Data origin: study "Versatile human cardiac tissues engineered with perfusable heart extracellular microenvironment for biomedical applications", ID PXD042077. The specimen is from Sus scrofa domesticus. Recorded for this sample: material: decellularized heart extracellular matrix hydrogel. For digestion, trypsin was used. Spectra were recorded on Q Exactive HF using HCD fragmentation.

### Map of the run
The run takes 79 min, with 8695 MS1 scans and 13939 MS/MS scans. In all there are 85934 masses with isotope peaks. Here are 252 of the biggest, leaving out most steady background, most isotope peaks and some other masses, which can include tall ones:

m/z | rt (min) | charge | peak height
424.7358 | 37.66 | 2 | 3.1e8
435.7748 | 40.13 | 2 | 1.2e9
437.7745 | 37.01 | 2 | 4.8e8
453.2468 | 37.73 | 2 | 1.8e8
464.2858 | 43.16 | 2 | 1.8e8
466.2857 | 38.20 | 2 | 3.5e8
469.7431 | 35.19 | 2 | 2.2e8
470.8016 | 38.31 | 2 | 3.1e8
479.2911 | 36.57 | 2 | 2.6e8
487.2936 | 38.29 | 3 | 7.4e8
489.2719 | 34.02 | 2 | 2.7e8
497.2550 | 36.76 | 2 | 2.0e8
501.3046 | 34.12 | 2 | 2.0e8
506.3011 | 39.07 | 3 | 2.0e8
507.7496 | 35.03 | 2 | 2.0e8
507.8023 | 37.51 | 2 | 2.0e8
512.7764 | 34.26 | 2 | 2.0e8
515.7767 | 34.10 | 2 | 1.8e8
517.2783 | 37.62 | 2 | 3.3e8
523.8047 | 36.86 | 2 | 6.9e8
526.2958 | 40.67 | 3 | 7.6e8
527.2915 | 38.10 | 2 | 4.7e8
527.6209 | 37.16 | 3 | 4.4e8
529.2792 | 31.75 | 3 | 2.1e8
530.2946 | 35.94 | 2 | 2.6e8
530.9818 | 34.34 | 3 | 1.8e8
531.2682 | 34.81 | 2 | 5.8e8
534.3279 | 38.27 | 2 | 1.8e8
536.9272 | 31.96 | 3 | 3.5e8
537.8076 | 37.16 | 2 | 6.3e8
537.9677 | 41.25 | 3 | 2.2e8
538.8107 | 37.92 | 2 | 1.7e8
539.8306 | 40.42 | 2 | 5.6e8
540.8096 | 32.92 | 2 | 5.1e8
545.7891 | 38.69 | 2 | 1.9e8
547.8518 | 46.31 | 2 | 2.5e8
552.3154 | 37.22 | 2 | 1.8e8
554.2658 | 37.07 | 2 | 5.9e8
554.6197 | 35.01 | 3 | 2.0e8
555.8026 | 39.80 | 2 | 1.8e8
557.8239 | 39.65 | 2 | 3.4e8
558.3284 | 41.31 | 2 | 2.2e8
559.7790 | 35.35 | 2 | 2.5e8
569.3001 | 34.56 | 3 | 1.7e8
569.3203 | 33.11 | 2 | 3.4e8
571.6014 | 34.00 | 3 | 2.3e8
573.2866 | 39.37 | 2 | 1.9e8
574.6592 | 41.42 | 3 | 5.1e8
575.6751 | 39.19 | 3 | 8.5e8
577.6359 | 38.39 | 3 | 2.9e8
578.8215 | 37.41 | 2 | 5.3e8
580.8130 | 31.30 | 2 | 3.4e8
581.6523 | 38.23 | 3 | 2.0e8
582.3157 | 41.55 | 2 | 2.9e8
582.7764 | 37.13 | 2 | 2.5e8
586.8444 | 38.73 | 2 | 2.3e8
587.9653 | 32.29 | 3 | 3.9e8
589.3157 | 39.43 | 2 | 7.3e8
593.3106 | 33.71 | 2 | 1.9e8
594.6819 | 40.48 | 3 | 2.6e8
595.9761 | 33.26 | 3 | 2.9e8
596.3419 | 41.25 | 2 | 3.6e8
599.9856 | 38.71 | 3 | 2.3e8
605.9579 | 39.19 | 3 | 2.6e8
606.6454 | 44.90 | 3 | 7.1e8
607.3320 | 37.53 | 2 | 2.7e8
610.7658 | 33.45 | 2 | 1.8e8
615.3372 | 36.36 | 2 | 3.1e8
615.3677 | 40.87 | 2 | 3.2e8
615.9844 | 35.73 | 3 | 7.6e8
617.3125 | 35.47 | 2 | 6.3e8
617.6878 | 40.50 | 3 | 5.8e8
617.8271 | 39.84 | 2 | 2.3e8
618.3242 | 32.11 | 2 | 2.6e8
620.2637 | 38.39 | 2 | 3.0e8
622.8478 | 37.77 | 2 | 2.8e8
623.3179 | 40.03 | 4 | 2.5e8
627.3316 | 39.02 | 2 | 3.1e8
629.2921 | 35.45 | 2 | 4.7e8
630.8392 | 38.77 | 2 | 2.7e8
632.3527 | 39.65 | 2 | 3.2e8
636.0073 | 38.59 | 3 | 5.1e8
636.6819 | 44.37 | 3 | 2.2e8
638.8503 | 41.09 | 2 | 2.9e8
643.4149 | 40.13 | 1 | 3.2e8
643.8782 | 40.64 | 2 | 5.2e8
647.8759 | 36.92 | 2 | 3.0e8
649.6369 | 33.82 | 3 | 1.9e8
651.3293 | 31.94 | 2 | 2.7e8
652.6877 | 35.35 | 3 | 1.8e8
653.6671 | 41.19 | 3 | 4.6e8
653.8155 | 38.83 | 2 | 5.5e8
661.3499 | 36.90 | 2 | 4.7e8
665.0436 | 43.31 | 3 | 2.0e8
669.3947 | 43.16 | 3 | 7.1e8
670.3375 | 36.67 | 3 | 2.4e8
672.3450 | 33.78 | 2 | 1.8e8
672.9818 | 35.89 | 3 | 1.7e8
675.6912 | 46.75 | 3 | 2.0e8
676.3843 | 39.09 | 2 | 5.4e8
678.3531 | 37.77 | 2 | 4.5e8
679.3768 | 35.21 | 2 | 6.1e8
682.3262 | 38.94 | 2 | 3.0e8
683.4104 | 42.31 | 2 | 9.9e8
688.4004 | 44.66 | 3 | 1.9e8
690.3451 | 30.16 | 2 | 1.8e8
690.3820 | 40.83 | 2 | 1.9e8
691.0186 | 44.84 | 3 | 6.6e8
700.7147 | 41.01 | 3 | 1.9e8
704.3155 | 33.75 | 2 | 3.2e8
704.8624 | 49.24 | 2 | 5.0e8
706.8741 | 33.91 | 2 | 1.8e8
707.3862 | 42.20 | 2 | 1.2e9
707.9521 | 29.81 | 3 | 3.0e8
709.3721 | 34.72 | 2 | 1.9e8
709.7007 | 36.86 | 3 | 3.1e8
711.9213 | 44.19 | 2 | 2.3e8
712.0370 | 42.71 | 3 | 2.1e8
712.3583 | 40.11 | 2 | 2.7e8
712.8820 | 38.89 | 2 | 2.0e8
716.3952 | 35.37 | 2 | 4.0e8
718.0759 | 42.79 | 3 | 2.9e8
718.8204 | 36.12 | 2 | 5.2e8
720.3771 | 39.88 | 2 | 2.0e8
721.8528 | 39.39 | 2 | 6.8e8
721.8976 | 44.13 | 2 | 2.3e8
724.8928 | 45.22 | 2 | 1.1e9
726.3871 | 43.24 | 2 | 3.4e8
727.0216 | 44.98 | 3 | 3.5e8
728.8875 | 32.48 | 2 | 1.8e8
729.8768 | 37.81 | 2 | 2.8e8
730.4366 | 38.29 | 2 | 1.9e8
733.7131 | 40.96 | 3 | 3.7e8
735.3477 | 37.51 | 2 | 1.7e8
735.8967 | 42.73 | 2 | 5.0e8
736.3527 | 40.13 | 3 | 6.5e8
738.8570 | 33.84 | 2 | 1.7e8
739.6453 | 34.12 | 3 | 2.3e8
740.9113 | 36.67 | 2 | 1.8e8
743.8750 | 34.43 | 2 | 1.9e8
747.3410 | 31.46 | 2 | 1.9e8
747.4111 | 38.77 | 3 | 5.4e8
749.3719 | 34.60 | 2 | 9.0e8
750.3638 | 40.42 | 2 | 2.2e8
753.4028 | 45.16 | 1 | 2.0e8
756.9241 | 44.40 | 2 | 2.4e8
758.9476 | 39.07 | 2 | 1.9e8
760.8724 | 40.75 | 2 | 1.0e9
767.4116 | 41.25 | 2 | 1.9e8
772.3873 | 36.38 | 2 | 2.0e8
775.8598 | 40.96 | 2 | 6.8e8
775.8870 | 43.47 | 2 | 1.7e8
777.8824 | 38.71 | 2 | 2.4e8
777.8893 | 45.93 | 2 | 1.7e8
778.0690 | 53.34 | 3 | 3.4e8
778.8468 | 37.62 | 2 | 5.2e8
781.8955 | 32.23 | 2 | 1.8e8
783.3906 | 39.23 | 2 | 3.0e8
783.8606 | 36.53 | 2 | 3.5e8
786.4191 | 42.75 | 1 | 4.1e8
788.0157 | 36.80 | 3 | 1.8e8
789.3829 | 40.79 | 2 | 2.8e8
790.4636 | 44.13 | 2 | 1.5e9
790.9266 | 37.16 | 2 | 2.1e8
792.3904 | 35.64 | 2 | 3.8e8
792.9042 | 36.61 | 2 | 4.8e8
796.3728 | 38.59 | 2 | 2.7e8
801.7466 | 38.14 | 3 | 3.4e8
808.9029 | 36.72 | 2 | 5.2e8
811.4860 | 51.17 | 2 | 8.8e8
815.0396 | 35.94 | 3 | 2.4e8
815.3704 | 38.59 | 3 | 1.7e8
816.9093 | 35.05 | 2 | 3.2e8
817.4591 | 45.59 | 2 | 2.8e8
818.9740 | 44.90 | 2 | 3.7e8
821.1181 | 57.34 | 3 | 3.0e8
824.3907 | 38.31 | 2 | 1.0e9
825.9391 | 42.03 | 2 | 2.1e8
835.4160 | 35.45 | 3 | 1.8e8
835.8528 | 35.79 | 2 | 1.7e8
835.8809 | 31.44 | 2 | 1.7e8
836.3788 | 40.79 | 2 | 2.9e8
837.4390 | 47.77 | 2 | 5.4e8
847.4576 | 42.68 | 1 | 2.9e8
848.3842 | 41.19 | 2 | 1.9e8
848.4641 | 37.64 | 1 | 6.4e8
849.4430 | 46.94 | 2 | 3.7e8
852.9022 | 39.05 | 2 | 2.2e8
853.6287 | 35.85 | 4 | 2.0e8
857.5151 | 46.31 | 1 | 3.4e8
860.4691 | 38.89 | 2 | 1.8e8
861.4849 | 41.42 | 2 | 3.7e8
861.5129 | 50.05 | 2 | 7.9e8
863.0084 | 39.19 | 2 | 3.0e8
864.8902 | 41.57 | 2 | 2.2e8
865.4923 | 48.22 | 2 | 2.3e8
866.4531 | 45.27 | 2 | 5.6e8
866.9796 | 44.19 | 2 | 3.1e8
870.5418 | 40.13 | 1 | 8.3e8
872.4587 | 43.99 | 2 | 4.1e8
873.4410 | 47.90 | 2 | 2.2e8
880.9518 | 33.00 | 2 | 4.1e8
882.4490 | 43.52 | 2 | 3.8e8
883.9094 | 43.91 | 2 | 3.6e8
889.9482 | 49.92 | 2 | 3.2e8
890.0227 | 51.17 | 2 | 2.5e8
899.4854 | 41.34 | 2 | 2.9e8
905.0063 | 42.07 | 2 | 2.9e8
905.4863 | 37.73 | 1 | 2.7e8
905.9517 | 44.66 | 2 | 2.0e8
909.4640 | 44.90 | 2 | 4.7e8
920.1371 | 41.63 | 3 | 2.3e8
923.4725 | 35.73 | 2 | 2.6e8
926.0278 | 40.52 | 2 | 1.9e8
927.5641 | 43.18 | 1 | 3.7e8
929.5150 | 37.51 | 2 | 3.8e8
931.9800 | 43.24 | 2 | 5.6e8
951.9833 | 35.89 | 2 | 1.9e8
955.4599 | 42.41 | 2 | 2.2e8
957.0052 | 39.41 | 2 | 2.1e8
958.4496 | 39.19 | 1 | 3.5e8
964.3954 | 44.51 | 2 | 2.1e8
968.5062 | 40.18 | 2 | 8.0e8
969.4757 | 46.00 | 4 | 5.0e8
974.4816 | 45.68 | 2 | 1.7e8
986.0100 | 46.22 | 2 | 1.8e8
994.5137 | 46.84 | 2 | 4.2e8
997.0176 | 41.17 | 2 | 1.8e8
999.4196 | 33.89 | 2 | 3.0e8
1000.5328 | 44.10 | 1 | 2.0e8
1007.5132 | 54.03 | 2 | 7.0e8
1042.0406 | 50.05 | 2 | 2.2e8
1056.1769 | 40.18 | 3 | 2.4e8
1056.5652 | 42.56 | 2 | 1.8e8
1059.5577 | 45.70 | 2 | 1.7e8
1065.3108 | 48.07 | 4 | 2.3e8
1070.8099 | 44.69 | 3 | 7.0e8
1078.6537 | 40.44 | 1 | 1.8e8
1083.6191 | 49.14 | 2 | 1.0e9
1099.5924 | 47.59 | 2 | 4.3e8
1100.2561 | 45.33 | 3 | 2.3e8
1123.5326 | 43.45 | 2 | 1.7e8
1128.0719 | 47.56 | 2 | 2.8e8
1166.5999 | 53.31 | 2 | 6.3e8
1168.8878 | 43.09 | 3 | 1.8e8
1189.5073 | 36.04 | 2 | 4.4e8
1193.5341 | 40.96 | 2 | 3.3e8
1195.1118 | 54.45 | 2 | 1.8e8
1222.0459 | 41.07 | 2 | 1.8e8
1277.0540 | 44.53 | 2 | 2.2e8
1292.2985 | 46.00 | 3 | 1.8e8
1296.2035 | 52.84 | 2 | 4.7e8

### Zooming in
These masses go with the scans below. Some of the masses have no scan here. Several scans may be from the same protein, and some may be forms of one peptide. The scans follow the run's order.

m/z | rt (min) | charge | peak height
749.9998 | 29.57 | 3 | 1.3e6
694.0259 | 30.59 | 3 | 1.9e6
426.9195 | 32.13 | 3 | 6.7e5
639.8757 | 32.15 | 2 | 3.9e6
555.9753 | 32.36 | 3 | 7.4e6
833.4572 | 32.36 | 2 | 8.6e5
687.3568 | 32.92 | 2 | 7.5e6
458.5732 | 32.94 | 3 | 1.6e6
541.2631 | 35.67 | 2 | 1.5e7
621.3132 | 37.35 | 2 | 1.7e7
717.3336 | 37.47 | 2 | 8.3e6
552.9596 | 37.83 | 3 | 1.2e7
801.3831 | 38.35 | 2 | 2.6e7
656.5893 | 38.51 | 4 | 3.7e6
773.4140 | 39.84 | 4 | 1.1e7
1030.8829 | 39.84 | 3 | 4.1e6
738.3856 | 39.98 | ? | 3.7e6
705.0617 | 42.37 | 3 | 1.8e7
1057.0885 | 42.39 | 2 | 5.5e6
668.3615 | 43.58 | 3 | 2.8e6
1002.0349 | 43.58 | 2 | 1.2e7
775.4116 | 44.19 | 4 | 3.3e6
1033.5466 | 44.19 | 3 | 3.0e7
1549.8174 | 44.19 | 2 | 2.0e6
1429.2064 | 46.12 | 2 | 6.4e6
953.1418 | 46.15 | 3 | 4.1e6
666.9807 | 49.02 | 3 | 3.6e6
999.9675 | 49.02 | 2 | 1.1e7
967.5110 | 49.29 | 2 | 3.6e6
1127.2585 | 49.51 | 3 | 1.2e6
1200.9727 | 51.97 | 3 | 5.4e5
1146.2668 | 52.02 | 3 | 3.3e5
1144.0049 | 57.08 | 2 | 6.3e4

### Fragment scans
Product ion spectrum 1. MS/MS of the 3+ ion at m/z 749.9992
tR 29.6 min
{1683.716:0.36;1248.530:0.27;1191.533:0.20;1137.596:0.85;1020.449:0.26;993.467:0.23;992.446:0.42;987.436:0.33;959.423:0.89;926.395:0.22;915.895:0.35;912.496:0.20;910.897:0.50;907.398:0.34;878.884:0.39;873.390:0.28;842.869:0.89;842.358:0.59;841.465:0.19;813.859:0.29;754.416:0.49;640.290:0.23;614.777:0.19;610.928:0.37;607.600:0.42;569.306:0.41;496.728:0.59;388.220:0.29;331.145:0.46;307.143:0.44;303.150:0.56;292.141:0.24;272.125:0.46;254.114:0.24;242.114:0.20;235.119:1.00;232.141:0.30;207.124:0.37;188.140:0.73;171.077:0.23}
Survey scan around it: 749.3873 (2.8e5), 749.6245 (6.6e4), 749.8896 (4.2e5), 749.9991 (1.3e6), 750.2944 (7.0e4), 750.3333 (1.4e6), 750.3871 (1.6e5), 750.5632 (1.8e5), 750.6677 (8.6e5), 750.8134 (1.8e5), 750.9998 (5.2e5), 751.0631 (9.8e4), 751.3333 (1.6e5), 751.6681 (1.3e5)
ID: [Carbamidomethyl]-IC[Carbamidomethyl]PHGPGYTTDGRDIDEC[Carbamidomethyl]K [tentative, 40%]
Source protein: Fibrillin-2 (A0A8D1FUD7), if the peptide is right
What each peak is:
  292.141 internal-PHG
  303.150 a2
  307.143 y2
  331.145 b2
  496.728 y8++
  607.600 y16+++
  813.859 y14++
  842.358 y15++
  910.897 y16++
  959.423 y17++
  992.446 y8
  1683.716 y15

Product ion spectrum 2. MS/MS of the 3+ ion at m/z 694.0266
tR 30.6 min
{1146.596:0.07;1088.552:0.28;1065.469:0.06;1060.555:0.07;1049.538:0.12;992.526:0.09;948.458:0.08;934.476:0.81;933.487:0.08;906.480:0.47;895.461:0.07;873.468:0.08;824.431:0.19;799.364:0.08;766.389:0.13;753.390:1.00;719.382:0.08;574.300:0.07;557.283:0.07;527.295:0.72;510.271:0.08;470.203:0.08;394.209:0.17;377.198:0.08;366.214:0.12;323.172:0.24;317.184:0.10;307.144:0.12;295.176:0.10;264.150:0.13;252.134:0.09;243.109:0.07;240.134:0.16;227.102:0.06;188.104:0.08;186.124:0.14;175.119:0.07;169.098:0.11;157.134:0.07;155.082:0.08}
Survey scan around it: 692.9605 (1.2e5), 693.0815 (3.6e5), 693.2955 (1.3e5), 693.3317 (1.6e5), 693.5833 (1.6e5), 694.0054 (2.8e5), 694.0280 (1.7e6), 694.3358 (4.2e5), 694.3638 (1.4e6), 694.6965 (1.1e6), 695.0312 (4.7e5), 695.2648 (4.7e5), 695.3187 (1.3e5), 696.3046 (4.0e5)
ID: [Carbamidomethyl]-SAPRPEAPAPGPAAPEPPSAR [speculative, 25%]
Source protein: Synaptopodin 2-like protein (A0A480SCG7), if the peptide is right
What each peak is:
  155.082 internal-PG
  169.098 internal-AP
  175.119 y1
  188.104 a2
  227.102 internal-PE
  240.134 internal-APA
  252.134 internal-PGP
  264.150 y5++
  323.172 internal-PAPG
  377.198 y7++
  394.209 internal-PGPAA
  510.271 y5-NH3
  527.295 y5
  753.390 y7
  766.389 b7
  824.431 y8
  895.461 y9
  906.480 a9
  934.476 b9
  992.526 y10
  1049.538 y11
  1060.555 a11
  1088.552 b11
  1146.596 y12

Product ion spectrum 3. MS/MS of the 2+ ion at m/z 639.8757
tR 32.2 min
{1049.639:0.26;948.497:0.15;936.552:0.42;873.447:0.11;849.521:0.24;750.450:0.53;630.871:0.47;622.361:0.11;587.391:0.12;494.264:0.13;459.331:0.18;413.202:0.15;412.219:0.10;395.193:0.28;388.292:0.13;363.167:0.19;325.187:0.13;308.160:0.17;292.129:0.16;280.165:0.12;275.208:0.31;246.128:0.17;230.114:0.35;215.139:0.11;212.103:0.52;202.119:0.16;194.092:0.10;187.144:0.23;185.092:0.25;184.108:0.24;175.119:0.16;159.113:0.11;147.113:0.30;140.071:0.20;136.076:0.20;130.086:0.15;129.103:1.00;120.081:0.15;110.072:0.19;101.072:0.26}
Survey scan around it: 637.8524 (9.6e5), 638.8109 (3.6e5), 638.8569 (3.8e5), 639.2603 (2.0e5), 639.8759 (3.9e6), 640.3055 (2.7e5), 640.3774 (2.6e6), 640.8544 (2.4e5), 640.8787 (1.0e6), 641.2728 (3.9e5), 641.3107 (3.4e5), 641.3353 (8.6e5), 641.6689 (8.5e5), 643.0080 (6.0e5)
ID: QTLSVYQALKK [firm, 99%]
Source protein: Plectin (A0A480MMV1)
What each peak is:
  101.072 a1
  129.103 y1-H2O
  130.086 y1-NH3
  136.076 immonium Y
  147.113 y1
  187.144 internal-TL-CO
  202.119 a2
  212.103 b2-H2O
  215.139 internal-TL
  230.114 b2
  275.208 y2
  292.129 internal-YQ
  325.187 b3-H2O
  363.167 internal-YQA
  388.292 y3
  412.219 b4-H2O
  413.202 b4-NH3
  459.331 y4
  587.391 y5
  630.871 p-H2O++
  750.450 y6
  849.521 y7
  873.447 b8-H2O
  936.552 y8
  1049.639 y9

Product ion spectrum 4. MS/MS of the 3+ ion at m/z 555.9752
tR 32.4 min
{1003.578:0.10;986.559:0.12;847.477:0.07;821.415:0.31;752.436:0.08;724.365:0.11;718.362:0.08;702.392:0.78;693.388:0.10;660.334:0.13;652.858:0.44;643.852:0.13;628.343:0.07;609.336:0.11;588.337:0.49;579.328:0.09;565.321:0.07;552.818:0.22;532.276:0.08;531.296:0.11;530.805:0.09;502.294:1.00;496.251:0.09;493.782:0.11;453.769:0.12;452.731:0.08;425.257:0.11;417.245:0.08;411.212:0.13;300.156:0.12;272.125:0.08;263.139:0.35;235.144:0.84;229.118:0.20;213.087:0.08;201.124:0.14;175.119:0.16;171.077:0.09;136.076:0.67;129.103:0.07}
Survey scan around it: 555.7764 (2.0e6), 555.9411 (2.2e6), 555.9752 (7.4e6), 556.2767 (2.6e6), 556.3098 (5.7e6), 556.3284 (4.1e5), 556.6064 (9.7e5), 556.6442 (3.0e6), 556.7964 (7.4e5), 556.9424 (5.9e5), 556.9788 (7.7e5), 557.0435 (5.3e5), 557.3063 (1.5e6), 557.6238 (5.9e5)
ID: YVVEATPGPGLGPRPR [firm, 99%]
Source protein: Synaptopodin 2-like protein (A0A480SCG7)
What each peak is:
  136.076 immonium Y
  175.119 y1
  201.124 internal-VE-CO
  229.118 internal-VE
  235.144 a2
  263.139 b2
  300.156 internal-VEA
  425.257 y8++
  453.769 y9++
  493.782 y10-NH3++
  502.294 y10++
  552.818 y11++
  565.321 y5-NH3
  579.328 y12-H2O++
  588.337 y12++
  643.852 y13-H2O++
  652.858 y13++
  693.388 y14-H2O++
  702.392 y14++
  986.559 y10-NH3
  1003.578 y10
Probable second peptide in the scan: STTPDITGYR, charge 2, m/z 555.78; its peaks: y4 496.251, y5 609.336, y6 724.365, y7 821.415

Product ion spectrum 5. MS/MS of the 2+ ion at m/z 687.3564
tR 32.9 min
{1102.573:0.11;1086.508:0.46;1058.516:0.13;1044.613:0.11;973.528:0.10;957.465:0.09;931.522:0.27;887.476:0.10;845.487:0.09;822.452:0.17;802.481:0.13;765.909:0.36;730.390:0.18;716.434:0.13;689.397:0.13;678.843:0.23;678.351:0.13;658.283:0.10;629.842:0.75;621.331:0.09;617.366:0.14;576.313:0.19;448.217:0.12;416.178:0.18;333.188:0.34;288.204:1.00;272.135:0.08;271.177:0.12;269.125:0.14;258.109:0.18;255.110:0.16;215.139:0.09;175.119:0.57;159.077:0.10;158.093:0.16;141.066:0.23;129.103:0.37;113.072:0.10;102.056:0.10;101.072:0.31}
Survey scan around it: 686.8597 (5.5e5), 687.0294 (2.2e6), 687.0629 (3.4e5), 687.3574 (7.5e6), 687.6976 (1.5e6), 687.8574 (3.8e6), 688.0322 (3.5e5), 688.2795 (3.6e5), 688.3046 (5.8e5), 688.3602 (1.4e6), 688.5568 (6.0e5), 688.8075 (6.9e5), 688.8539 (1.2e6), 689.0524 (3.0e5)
ID: DREQEVSLEIR [firm, 99%]
Source protein: Hyaluronan and proteoglycan link protein 3 (HAPLN3, A0A4X1U6R5)
What each peak is:
  101.072 immonium Q
  102.056 immonium E
  158.093 y1-NH3
  175.119 y1
  255.110 b2-NH3
  258.109 internal-EQ
  271.177 y2-NH3
  272.135 b2
  288.204 y2
  617.366 y5
  621.331 y10-NH3++
  629.842 y10++
  658.283 b5
  678.351 p-H2O++
  678.843 p-NH3++
  716.434 y6
  845.487 y7
  957.465 b8
  973.528 y8
  1058.516 a9
  1086.508 b9
  1102.573 y9

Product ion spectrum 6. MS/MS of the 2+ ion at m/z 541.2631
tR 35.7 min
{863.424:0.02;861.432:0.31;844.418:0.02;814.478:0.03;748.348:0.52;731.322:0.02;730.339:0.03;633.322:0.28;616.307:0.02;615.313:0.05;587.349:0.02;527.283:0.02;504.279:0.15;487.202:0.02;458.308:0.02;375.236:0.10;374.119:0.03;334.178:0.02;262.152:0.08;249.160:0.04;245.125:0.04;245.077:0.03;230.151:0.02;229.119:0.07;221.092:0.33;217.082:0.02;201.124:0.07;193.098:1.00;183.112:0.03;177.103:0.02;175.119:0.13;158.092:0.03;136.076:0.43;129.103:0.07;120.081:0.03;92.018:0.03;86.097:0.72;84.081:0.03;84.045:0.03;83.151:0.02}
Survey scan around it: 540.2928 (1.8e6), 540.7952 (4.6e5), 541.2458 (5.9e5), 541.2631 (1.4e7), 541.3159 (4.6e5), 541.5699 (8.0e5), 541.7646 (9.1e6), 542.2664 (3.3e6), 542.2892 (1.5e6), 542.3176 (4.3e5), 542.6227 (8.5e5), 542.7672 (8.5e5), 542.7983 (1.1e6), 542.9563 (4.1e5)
ID: GYLDEELSR [firm, 99%]
Source protein: Plectin (A0A480MMV1)
What each peak is:
  84.045 immonium E-H2O
  86.097 immonium L/I
  136.076 immonium Y
  158.092 y1-NH3
  175.119 y1
  183.112 internal-LS-H2O
  193.098 a2
  201.124 internal-LS
  217.082 internal-DE-CO
  221.092 b2
  229.119 internal-LD
  245.077 internal-DE
  245.125 y2-NH3
  262.152 y2
  334.178 b3
  374.119 internal-DEE
  375.236 y3
  487.202 internal-LDEE
  504.279 y4
  615.313 y5-H2O
  633.322 y5
  730.339 y6-H2O
  731.322 y6-NH3
  748.348 y6
  861.432 y7

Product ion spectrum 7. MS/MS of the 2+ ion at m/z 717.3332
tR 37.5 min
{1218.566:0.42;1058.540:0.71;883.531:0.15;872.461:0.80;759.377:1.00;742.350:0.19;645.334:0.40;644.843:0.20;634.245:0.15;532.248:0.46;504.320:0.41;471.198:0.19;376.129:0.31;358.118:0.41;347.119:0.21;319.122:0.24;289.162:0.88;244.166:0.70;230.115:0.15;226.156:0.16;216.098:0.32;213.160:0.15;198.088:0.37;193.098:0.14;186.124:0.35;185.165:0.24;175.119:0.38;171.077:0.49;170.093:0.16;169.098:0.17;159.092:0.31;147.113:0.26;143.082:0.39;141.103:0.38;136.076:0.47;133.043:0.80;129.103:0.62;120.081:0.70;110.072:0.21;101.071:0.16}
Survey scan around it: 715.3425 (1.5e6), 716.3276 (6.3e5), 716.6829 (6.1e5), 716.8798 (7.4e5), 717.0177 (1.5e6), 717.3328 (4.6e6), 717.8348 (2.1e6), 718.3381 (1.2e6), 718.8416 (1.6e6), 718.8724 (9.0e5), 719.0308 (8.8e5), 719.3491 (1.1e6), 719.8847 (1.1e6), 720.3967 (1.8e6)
ID: [Carbamidomethyl]-GTC[Carbamidomethyl]WLNIQDNR [fair, 70%]
Source protein: Fibrillin-2 (A0A8D1FUD7), if the peptide is right
What each peak is:
  101.071 immonium Q
  133.043 immonium C(cam)
  159.092 immonium W
  175.119 y1
  198.088 b2-H2O
  216.098 b2
  289.162 y2
  319.122 internal-C[Carbamidomethyl]W-CO
  347.119 internal-C[Carbamidomethyl]W
  358.118 b3-H2O
  376.129 b3
  532.248 y4
  645.334 y5
  742.350 y6-NH3
  759.377 y6
  872.461 y7
  1058.540 y8
  1218.566 y9

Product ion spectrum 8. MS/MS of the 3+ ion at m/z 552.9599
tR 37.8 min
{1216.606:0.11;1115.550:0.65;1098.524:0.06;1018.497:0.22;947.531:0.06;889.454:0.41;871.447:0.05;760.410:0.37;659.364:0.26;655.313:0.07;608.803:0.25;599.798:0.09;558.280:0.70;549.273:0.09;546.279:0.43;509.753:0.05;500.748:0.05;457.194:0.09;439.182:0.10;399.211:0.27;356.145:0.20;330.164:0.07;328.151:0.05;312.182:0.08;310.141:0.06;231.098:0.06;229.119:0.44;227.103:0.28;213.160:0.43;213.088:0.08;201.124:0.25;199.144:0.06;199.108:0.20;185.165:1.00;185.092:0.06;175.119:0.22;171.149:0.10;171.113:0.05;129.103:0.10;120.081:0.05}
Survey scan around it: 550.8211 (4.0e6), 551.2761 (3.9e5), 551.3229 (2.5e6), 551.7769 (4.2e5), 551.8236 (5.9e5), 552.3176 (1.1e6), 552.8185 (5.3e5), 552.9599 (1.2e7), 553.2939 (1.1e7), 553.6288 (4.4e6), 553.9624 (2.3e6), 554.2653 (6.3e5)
ID: LVVETPEETLFSHR [firm, 99%]
Source protein: Hyaluronan and proteoglycan link protein 3 (HAPLN3, A0A4X1U6R5)
What each peak is:
  120.081 immonium F
  171.113 internal-TP-CO
  171.149 internal-VV-CO
  175.119 y1
  185.165 a2
  199.108 internal-TP
  199.144 internal-VV
  201.124 internal-VE-CO
  213.088 internal-ET-H2O
  213.160 b2
  227.103 internal-PE
  229.119 internal-VE
  231.098 internal-ET
  310.141 internal-ETP-H2O
  312.182 y2
  328.151 internal-ETP
  330.164 internal-VET
  356.145 internal-PEE
  399.211 y3
  457.194 internal-ETPE
  500.748 y8-H2O++
  509.753 y8++
  546.279 y4
  549.273 y9-H2O++
  558.280 y9++
  599.798 y10-H2O++
  608.803 y10++
  659.364 y5
  760.410 y6
  871.447 y7-H2O
  889.454 y7
  1018.497 y8
  1098.524 y9-NH3
  1115.550 y9
  1216.606 y10

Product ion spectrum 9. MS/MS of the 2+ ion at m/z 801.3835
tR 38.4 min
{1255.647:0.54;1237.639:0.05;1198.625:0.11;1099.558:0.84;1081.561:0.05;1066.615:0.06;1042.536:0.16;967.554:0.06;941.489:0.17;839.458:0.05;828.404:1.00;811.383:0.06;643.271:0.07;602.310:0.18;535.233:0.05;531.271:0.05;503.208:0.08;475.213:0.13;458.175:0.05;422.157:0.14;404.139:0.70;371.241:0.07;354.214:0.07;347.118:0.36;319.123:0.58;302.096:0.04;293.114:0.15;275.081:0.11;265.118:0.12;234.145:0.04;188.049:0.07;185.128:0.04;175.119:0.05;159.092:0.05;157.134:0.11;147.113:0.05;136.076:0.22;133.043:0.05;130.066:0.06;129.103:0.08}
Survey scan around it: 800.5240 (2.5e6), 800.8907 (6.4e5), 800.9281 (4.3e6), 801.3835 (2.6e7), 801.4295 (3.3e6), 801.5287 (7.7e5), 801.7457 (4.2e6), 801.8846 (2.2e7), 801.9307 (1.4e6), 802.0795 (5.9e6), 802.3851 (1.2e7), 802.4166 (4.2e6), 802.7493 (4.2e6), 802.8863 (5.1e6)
ID: C[Carbamidomethyl]WGVGTIPEAC[Carbamidomethyl]PVR [firm, 99%]
Source protein: Fibrillin-2 (A0A8D1FUD7)
What each peak is:
  133.043 a1
  159.092 immonium W
  175.119 y1
  319.123 a2
  347.118 b2
  354.214 y3-NH3
  371.241 y3
  404.139 b3
  475.213 a4
  503.208 b4
  531.271 y4
  602.310 y5
  643.271 b6-H2O
  811.383 y7-NH3
  828.404 y7
  941.489 y8
  1042.536 y9
  1099.558 y10
  1198.625 y11
  1237.639 y12-H2O
  1255.647 y12

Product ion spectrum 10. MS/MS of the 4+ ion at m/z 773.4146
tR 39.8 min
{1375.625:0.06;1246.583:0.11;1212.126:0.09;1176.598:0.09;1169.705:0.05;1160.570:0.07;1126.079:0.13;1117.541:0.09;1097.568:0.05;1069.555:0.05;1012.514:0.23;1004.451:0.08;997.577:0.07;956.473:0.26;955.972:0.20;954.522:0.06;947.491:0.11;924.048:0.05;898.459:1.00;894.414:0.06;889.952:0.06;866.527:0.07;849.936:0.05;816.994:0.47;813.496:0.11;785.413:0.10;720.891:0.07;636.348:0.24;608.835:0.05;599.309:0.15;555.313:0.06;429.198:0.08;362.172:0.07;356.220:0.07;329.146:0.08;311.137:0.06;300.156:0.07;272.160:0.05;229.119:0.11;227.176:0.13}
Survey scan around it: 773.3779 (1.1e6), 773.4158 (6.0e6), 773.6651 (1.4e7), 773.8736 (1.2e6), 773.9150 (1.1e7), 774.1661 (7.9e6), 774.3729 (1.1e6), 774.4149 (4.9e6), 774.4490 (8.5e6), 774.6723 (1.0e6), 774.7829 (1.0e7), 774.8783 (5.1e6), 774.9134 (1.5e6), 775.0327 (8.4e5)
ID: LLEAQIATGGIIDPEESHRLPVDVAYQR [firm, 99%]
Source protein: Plectin (A0A480MMV1)
What each peak is:
  227.176 b2
  229.119 internal-ID
  311.137 internal-EAQ-H2O
  329.146 internal-EAQ
  356.220 b3
  555.313 b5
  599.309 y15+++
  636.348 y5
  720.891 y12++
  785.413 y13++
  849.936 y14++
  889.952 y15-NH3++
  898.459 y15++
  947.491 y8
  954.522 b10
  955.972 y16++
  956.473 y16++ iso1
  1012.514 y17++
  1097.568 y19++
  1126.079 y20++
  1176.598 y21++
  1212.126 y22++

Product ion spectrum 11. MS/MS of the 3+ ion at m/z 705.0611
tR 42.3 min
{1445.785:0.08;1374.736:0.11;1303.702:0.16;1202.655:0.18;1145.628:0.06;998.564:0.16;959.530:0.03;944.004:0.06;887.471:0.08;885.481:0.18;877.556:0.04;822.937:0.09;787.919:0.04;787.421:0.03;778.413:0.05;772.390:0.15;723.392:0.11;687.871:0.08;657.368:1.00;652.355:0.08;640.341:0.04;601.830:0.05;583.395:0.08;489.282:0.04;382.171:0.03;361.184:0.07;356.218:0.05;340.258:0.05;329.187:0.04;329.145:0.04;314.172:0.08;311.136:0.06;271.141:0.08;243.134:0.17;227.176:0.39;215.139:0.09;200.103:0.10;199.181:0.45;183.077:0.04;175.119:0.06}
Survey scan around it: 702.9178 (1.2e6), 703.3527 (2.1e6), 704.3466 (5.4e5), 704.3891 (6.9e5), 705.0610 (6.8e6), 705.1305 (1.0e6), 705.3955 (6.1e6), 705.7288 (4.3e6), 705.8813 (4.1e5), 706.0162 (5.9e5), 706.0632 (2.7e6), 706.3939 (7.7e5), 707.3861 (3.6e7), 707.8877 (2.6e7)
ID: LLLEAQAATGFLLDPAKGER [firm, 99%]
Source protein: Plectin (A0A480MMV1)
What each peak is:
  175.119 y1
  199.181 a2
  200.103 internal-AQ
  215.139 internal-LE-CO
  227.176 b2
  243.134 internal-LE
  271.141 internal-AQA
  311.136 internal-EAQ-H2O
  314.172 internal-LEA
  329.145 internal-EAQ
  329.187 y6++
  340.258 b3
  356.218 internal-LLE
  361.184 y3
  489.282 y4
  601.830 y11++
  640.341 y6-NH3
  652.355 y12++
  657.368 y6
  687.871 y13++
  723.392 y14++
  772.390 y7
  778.413 y15-H2O++
  787.421 y15++
  787.919 y15++ iso1
  822.937 y16++
  885.481 y8
  944.004 y18++
  998.564 y9
  1145.628 y10
  1202.655 y11
  1303.702 y12
  1374.736 y13
  1445.785 y14

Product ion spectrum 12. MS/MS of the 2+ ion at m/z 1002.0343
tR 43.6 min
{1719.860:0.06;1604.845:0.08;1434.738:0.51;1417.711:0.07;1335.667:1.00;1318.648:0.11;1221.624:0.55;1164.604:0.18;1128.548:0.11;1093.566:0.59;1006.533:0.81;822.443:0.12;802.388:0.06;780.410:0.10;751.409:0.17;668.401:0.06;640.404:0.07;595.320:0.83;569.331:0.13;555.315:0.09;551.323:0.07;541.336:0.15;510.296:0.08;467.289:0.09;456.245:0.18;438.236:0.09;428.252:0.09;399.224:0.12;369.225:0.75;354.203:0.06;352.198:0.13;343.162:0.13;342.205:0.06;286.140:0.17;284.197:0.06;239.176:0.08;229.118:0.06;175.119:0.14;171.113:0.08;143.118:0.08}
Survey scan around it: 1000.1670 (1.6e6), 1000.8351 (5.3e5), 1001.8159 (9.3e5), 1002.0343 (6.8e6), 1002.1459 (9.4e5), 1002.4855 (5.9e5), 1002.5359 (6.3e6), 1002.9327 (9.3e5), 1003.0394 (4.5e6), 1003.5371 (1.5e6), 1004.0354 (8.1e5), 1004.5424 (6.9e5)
ID: GLLDGLVNGASPSAGVPEPPR [firm, 99%]
Source protein: Synaptopodin 2-like protein (A0A480SCG7)
What each peak is:
  143.118 a2
  171.113 b2
  175.119 y1
  229.118 internal-LD
  284.197 b3
  286.140 internal-LDG
  342.205 internal-LLD
  343.162 internal-ASPS
  352.198 y3-NH3
  369.225 y3
  399.224 b4
  428.252 a5
  438.236 b5-H2O
  456.245 b5
  541.336 a6
  551.323 b6-H2O
  569.331 b6
  595.320 y5
  640.404 a7
  668.401 b7
  751.409 y7
  822.443 y8
  1006.533 y10
  1093.566 y11
  1164.604 y12
  1221.624 y13
  1318.648 y14-NH3
  1335.667 y14
  1417.711 y15-NH3
  1434.738 y15
  1604.845 y17
  1719.860 y18

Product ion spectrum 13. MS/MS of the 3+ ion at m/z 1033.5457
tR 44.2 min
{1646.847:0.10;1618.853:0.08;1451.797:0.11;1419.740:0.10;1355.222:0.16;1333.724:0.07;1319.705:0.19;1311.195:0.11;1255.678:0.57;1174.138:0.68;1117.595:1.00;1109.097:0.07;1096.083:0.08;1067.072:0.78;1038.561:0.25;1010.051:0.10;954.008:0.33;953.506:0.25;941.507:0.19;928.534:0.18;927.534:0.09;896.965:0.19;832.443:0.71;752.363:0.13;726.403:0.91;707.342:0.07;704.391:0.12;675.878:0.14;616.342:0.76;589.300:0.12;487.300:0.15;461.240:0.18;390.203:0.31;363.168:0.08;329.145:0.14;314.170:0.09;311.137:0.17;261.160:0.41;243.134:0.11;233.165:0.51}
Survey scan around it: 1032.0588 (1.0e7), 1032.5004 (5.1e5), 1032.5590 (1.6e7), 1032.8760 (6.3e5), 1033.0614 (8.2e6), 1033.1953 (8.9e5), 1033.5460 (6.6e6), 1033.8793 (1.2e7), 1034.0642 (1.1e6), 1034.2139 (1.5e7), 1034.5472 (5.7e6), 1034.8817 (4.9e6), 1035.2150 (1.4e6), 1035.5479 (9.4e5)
ID: FLEAQYLTGGLIEPDTPGRVPLDEALQR [firm, 99%]
Source protein: Plectin (A0A480MMV1)
What each peak is:
  233.165 a2
  243.134 internal-LE
  261.160 b2
  311.137 internal-EAQ-H2O
  314.170 internal-LEA
  329.145 internal-EAQ
  363.168 internal-AQY
  390.203 b3
  461.240 b4
  487.300 y4
  589.300 b5
  616.342 y5
  675.878 y12++
  726.403 y13++
  752.363 b6
  832.443 y15++
  896.965 y16++
  941.507 y8
  953.506 y17++
  954.008 y17++ iso1
  1010.051 y18++
  1038.561 y19++
  1067.072 y20++
  1117.595 y21++
  1174.138 y22++
  1255.678 y23++
  1311.195 y24-NH3++
  1319.705 y24++
  1333.724 y12-NH3
  1355.222 y25++
  1419.740 y26++
  1451.797 y13
  1646.847 y15-NH3

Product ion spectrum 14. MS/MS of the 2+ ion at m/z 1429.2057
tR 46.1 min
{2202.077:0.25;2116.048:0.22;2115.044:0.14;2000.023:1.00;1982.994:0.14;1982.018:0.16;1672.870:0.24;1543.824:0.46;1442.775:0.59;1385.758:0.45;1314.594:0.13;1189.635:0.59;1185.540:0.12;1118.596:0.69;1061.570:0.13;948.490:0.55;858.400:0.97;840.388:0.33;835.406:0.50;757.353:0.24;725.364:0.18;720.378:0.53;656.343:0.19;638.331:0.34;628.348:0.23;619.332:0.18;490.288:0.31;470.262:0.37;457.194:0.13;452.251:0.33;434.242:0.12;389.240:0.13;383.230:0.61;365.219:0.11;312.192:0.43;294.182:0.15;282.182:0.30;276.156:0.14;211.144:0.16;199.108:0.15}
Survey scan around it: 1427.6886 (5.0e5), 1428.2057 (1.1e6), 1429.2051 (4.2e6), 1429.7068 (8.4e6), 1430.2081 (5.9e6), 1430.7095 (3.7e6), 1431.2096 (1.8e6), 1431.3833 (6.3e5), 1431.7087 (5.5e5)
ID: TPLASWSDPTEETGPVAGILDTETLEK [firm, 99%]
Source protein: Plectin (A0A480MMV1)
What each peak is:
  199.108 b2
  211.144 internal-PL
  276.156 y2
  282.182 internal-PLA
  294.182 b3-H2O
  312.192 b3
  365.219 b4-H2O
  383.230 b4
  389.240 y3
  452.251 b5-H2O
  457.194 internal-PTEE
  470.262 b5
  490.288 y4
  619.332 y5
  628.348 a6
  638.331 b6-H2O
  656.343 b6
  720.378 y6
  725.364 b7-H2O
  835.406 y7
  840.388 b8-H2O
  858.400 b8
  948.490 y8
  1061.570 y9
  1118.596 y10
  1185.540 b11
  1189.635 y11
  1314.594 b12
  1385.758 y13
  1442.775 y14
  1543.824 y15
  1672.870 y16
  1982.018 y19-H2O
  1982.994 y19-NH3
  2000.023 y19
  2115.044 y20
  2116.048 y20 iso1
  2202.077 y21

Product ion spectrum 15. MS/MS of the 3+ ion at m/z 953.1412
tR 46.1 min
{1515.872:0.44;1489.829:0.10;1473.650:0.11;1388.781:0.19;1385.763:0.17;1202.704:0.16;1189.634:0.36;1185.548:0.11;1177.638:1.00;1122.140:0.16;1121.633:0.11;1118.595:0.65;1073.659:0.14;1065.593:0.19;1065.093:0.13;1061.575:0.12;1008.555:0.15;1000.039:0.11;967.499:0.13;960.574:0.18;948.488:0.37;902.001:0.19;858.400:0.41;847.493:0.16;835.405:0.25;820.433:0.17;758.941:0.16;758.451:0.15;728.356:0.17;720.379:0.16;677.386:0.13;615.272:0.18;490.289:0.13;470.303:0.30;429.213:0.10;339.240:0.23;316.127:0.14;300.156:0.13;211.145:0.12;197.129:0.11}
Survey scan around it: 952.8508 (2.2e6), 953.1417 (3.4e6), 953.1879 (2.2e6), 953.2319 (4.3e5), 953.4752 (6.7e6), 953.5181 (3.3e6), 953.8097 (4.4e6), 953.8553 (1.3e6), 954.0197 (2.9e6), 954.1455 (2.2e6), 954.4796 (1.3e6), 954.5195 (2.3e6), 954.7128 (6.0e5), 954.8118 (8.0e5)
Same neutral mass as scan 14, in a different charge state and at about the same time. The peaks in common include that scan's y4, y6, y7, y8, y9, y10, y11 and y13.
ID: TPLASWSDPTEETGPVAGILDTETLEK [good, 90%]
Source protein: Plectin (A0A480MMV1)
What each peak is:
  490.289 y4
  720.379 y6
  835.405 y7
  858.400 b8
  948.488 y8
  1061.575 y9
  1118.595 y10
  1185.548 b11
  1189.634 y11
  1385.763 y13
Probable second peptide in the scan: IGEWELIQESGVPLKPLFGPGYTGIR, charge 3, m/z 952.85; its peaks: b3 300.156, y8 820.433, y9 967.499, y11 1177.638, y14 1515.872

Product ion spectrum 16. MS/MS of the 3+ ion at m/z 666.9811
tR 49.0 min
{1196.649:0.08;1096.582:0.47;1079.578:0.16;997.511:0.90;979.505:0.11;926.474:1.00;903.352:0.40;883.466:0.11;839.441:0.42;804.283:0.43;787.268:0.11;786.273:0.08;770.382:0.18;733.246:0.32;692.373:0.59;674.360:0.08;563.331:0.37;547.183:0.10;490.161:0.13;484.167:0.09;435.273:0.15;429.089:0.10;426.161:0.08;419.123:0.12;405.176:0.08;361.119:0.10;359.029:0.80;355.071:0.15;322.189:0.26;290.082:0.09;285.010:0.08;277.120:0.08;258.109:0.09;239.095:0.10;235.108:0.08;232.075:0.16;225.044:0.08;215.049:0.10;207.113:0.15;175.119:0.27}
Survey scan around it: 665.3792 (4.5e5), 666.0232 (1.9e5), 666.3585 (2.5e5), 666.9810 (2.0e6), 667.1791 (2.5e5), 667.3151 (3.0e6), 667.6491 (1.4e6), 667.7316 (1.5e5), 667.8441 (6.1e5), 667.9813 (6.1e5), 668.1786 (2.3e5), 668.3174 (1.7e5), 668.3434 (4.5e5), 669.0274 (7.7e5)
ID: AC[Carbamidomethyl]EEQDAVVASFEQLFR [firm, 99%]
Source protein: Hyaluronan and proteoglycan link protein 3 (HAPLN3, A0A4X1U6R5)
What each peak is:
  175.119 y1
  207.113 internal-SF-CO
  232.075 b2
  235.108 internal-SF
  258.109 internal-EQ
  277.120 internal-FE
  290.082 internal-C[Carbamidomethyl]E
  322.189 y2
  361.119 b3
  405.176 internal-FEQ
  419.123 internal-C[Carbamidomethyl]EE
  435.273 y3
  490.161 b4
  547.183 internal-C[Carbamidomethyl]EEQ
  563.331 y4
  674.360 y5-H2O
  692.373 y5
  733.246 b6
  786.273 b7-H2O
  804.283 b7
  839.441 y6
  903.352 b8
  926.474 y7
  979.505 y8-H2O
  997.511 y8
  1096.582 y9

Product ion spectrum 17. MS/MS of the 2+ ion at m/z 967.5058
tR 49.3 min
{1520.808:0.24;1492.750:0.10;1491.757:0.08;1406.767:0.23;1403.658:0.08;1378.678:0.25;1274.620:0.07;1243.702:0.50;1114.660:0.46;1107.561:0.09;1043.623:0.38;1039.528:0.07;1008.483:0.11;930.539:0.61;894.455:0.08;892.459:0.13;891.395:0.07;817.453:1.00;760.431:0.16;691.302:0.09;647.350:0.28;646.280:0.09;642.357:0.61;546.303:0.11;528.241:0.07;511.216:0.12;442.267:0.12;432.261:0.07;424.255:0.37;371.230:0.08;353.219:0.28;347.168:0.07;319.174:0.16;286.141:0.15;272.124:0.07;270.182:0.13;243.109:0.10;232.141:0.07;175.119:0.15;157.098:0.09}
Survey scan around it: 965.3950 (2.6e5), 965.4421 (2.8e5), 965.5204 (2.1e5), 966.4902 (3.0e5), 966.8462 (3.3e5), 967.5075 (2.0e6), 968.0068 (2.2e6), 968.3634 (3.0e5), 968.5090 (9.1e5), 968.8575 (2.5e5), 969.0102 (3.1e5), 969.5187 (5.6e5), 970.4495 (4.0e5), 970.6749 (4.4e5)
ID: DGLQNYEALLGLTNLSGR [firm, 99%]
Source protein: Unc-45 myosin chaperone B (A0A8D1GAF6)
What each peak is:
  175.119 y1
  232.141 y2
  243.109 internal-QN
  286.141 b3
  319.174 y3
  432.261 y4
  442.267 internal-LTNL
  511.216 b5-NH3
  528.241 b5
  546.303 y5
  647.350 y6
  691.302 b6
  760.431 y7
  817.453 y8
  930.539 y9
  1043.623 y10
  1114.660 y11
  1243.702 y12
  1406.767 y13
  1520.808 y14

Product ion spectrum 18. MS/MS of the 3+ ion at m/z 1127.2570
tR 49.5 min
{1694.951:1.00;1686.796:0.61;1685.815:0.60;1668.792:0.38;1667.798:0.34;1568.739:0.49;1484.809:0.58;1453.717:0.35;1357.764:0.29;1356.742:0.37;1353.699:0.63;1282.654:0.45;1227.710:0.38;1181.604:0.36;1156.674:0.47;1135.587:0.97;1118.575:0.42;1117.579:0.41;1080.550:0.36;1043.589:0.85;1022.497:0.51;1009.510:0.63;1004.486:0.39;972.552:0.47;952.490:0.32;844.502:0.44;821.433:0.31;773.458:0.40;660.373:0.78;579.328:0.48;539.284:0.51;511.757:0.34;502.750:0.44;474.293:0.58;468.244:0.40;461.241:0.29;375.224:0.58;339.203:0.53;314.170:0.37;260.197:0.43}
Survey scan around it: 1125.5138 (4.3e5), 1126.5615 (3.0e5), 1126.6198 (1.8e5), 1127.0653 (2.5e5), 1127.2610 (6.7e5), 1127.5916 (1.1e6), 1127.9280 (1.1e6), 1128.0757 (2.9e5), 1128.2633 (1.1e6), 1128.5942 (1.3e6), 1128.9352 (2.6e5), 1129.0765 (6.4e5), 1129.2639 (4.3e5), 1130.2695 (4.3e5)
ID: HLQTVNQNSIFAC[Carbamidomethyl]ATPLQEALAQALWVDIK [firm, 99%]
Source protein: Kynurenine--oxoglutarate transaminase 3 (KYAT3, A0A8D1N135)
What each peak is:
  260.197 y2
  339.203 internal-PLQ
  375.224 y3
  468.244 b8++
  474.293 y4
  502.750 b9-H2O++
  511.757 b9++
  539.284 internal-PLQEA
  579.328 b5
  660.373 y5
  773.458 y6
  821.433 b7
  844.502 y7
  972.552 y8
  1004.486 b9-H2O
  1022.497 b9
  1043.589 y9
  1117.579 b10-H2O
  1118.575 b10-H2O iso1
  1135.587 b10
  1156.674 y10
  1227.710 y11
  1282.654 b11
  1353.699 b12
  1356.742 y12
  1484.809 y13
  1667.798 b15-H2O
  1668.792 b15-NH3
  1685.815 b15
  1694.951 y15
Probable second peptide in the scan: DVVFLIDGSQTAGPEFQYIR, charge 2, m/z 1128.07; its peaks: b3 314.170, b4 461.241, y7 952.490, y8 1009.510, y9 1080.550, y10 1181.604, y13 1453.717, y14 1568.739

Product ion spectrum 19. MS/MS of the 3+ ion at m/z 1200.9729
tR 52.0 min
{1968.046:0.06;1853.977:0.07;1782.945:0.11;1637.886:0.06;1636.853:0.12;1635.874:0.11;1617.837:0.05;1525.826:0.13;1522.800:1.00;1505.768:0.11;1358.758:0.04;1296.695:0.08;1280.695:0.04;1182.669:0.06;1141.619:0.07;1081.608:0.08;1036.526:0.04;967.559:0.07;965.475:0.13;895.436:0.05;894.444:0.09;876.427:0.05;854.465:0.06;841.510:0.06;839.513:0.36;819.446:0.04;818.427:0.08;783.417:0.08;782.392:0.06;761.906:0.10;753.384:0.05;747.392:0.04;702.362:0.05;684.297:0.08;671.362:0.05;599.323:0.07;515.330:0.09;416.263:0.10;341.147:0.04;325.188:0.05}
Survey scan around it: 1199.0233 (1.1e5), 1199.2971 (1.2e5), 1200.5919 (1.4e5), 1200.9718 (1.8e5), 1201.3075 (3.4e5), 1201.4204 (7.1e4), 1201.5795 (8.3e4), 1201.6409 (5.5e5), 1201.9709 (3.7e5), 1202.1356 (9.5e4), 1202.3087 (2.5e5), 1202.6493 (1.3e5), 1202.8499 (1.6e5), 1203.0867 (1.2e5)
ID: MSQYASLLAAQGSIAAALAFLPENTNQPNIVQLR [good, 90%]
Source protein: Protein transport protein Sec31A (SEC31A, A0A4X1TIM3)
What each peak is:
  325.188 internal-PNI
  341.147 internal-PEN
  416.263 y3
  515.330 y4
  684.297 internal-PENTNQ
  753.384 y13-NH3++
  761.906 y13++
  839.513 y7
  876.427 b8-H2O
  894.444 b8
  965.475 b9
  967.559 y8
  1036.526 b10
  1081.608 y9
  1182.669 y10
  1296.695 y11
  1505.768 y13-NH3
  1522.800 y13
  1635.874 y14
  1782.945 y15
  1853.977 y16

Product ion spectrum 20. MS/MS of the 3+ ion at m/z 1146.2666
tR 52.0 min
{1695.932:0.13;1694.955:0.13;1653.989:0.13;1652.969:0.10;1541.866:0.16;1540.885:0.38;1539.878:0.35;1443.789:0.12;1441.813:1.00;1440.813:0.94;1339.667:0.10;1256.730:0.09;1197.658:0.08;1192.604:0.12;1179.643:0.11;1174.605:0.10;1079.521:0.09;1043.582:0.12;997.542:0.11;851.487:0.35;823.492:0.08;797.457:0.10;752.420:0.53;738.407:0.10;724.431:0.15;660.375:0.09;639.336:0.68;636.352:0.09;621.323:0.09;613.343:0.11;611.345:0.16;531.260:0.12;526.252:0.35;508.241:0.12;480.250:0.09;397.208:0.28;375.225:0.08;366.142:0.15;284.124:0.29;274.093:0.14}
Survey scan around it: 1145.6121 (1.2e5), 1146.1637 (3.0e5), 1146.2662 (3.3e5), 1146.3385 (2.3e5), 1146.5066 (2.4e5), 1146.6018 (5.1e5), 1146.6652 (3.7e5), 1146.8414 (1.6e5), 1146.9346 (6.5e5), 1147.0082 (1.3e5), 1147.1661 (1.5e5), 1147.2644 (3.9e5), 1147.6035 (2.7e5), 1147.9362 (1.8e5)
ID: [Carbamidomethyl]-HLQTVNQNSIFAC[Carbamidomethyl]ATPLQEALAQALWVDIK [speculative, 30%]; or H[Carbamidomethyl]LQTVNQNSIFAC[Carbamidomethyl]ATPLQEALAQALWVDIK [speculative, 5%]
Source protein: Kynurenine--oxoglutarate transaminase 3 (KYAT3, A0A8D1N135), if the peptide is right
What each peak is, taking the likeliest candidate:
  375.225 y3
  531.260 b9-H2O++
  636.352 b5
  660.375 y5
  1043.582 y9
  1079.521 b9
  1174.605 b10-H2O
  1179.643 y21++
  1192.604 b10
  1339.667 b11
  1694.955 y15

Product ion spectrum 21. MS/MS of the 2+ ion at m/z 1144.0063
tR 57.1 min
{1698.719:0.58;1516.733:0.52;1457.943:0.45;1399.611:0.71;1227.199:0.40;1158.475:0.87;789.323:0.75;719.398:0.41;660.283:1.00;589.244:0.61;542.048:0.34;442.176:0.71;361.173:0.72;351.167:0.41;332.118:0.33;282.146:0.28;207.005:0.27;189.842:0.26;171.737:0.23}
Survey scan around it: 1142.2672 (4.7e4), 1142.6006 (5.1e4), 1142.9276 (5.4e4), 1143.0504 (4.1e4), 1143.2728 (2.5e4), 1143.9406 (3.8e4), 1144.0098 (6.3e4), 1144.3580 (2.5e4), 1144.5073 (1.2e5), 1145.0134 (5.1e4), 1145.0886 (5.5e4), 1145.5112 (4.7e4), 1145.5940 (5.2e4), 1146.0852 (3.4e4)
ID: [Gln->pyro-Glu]-QGLC[Carbamidomethyl]FAEVLQTMC[Carbamidomethyl]QMASSSR [good, 90%]
Source protein: Fibrillin-2 (A0A8D1FUD7)
What each peak is:
  282.146 b3
  442.176 b4
  589.244 b5
  660.283 b6
  789.323 b7
  1158.475 y10
  1399.611 y12

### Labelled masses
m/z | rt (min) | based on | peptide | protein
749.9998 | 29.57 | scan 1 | [Carbamidomethyl]-IC[Carbamidomethyl]PHGPGYTTDGRDIDEC[Carbamidomethyl]K (only a guess) | Fibrillin-2 (A0A8D1FUD7), if the peptide is right
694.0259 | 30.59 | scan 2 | [Carbamidomethyl]-SAPRPEAPAPGPAAPEPPSAR (only a guess) | Synaptopodin 2-like protein (A0A480SCG7), if the peptide is right
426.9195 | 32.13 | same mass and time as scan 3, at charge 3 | QTLSVYQALKK | Plectin (A0A480MMV1)
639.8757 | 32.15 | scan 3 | QTLSVYQALKK | Plectin (A0A480MMV1)
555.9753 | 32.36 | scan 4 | YVVEATPGPGLGPRPR | Synaptopodin 2-like protein (A0A480SCG7)
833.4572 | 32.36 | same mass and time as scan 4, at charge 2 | YVVEATPGPGLGPRPR | Synaptopodin 2-like protein (A0A480SCG7)
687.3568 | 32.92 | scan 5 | DREQEVSLEIR | HAPLN3
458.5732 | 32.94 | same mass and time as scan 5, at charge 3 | DREQEVSLEIR | HAPLN3
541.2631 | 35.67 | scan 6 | GYLDEELSR | Plectin (A0A480MMV1)
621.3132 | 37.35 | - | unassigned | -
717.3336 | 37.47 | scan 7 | [Carbamidomethyl]-GTC[Carbamidomethyl]WLNIQDNR (uncertain) | Fibrillin-2 (A0A8D1FUD7), if the peptide is right
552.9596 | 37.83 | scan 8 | LVVETPEETLFSHR | HAPLN3
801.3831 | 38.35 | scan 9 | C[Carbamidomethyl]WGVGTIPEAC[Carbamidomethyl]PVR | Fibrillin-2 (A0A8D1FUD7)
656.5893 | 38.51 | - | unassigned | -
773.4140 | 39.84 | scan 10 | LLEAQIATGGIIDPEESHRLPVDVAYQR | Plectin (A0A480MMV1)
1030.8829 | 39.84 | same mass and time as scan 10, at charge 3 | LLEAQIATGGIIDPEESHRLPVDVAYQR | Plectin (A0A480MMV1)
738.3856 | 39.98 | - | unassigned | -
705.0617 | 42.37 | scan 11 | LLLEAQAATGFLLDPAKGER | Plectin (A0A480MMV1)
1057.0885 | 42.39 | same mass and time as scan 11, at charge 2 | LLLEAQAATGFLLDPAKGER | Plectin (A0A480MMV1)
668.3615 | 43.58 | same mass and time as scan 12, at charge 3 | GLLDGLVNGASPSAGVPEPPR | Synaptopodin 2-like protein (A0A480SCG7)
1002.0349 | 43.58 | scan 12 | GLLDGLVNGASPSAGVPEPPR | Synaptopodin 2-like protein (A0A480SCG7)
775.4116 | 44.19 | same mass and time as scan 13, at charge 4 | FLEAQYLTGGLIEPDTPGRVPLDEALQR | Plectin (A0A480MMV1)
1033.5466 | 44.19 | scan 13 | FLEAQYLTGGLIEPDTPGRVPLDEALQR | Plectin (A0A480MMV1)
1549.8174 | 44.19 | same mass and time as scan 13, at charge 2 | FLEAQYLTGGLIEPDTPGRVPLDEALQR | Plectin (A0A480MMV1)
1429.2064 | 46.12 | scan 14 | TPLASWSDPTEETGPVAGILDTETLEK | Plectin (A0A480MMV1)
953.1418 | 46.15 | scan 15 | TPLASWSDPTEETGPVAGILDTETLEK | Plectin (A0A480MMV1)
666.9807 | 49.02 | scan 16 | AC[Carbamidomethyl]EEQDAVVASFEQLFR | HAPLN3
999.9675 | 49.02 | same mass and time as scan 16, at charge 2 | AC[Carbamidomethyl]EEQDAVVASFEQLFR | HAPLN3
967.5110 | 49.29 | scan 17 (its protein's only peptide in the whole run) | DGLQNYEALLGLTNLSGR | Unc-45 myosin chaperone B (A0A8D1GAF6) (rests on one peptide)
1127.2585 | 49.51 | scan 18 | HLQTVNQNSIFAC[Carbamidomethyl]ATPLQEALAQALWVDIK | KYAT3
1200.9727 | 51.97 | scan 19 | MSQYASLLAAQGSIAAALAFLPENTNQPNIVQLR | SEC31A
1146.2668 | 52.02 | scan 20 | [Carbamidomethyl]-HLQTVNQNSIFAC[Carbamidomethyl]ATPLQEALAQALWVDIK (only a guess) | KYAT3, if the peptide is right
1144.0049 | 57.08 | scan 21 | [Gln->pyro-Glu]-QGLC[Carbamidomethyl]FAEVLQTMC[Carbamidomethyl]QMASSSR | Fibrillin-2 (A0A8D1FUD7)

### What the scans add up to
- Scans 3, 6, 10, 11, 13, 14 and 15: 6 peptides of Plectin (A0A480MMV1). These scans cover residues 3503-3511, 3713-3723, 3733-3752, 4053-4080, 4276-4302 and 4398-4425 of its 4558 residues.
- Scans 4 and 12: 2 peptides of Synaptopodin 2-like protein (A0A480SCG7). These scans cover residues 734-754 and 773-788 of its 978 residues. Scan 2 may belong here too.
- Scans 5, 8 and 16: 3 peptides of Hyaluronan and proteoglycan link protein 3 (HAPLN3, A0A4X1U6R5). These scans cover residues 159-172, 234-244 and 297-313 of its 470 residues.
- Scans 9 and 21: 2 peptides of Fibrillin-2 (A0A8D1FUD7). These scans cover residues 395-408 and 2383-2402 of its 2912 residues. Scans 1 and 7 may belong here too.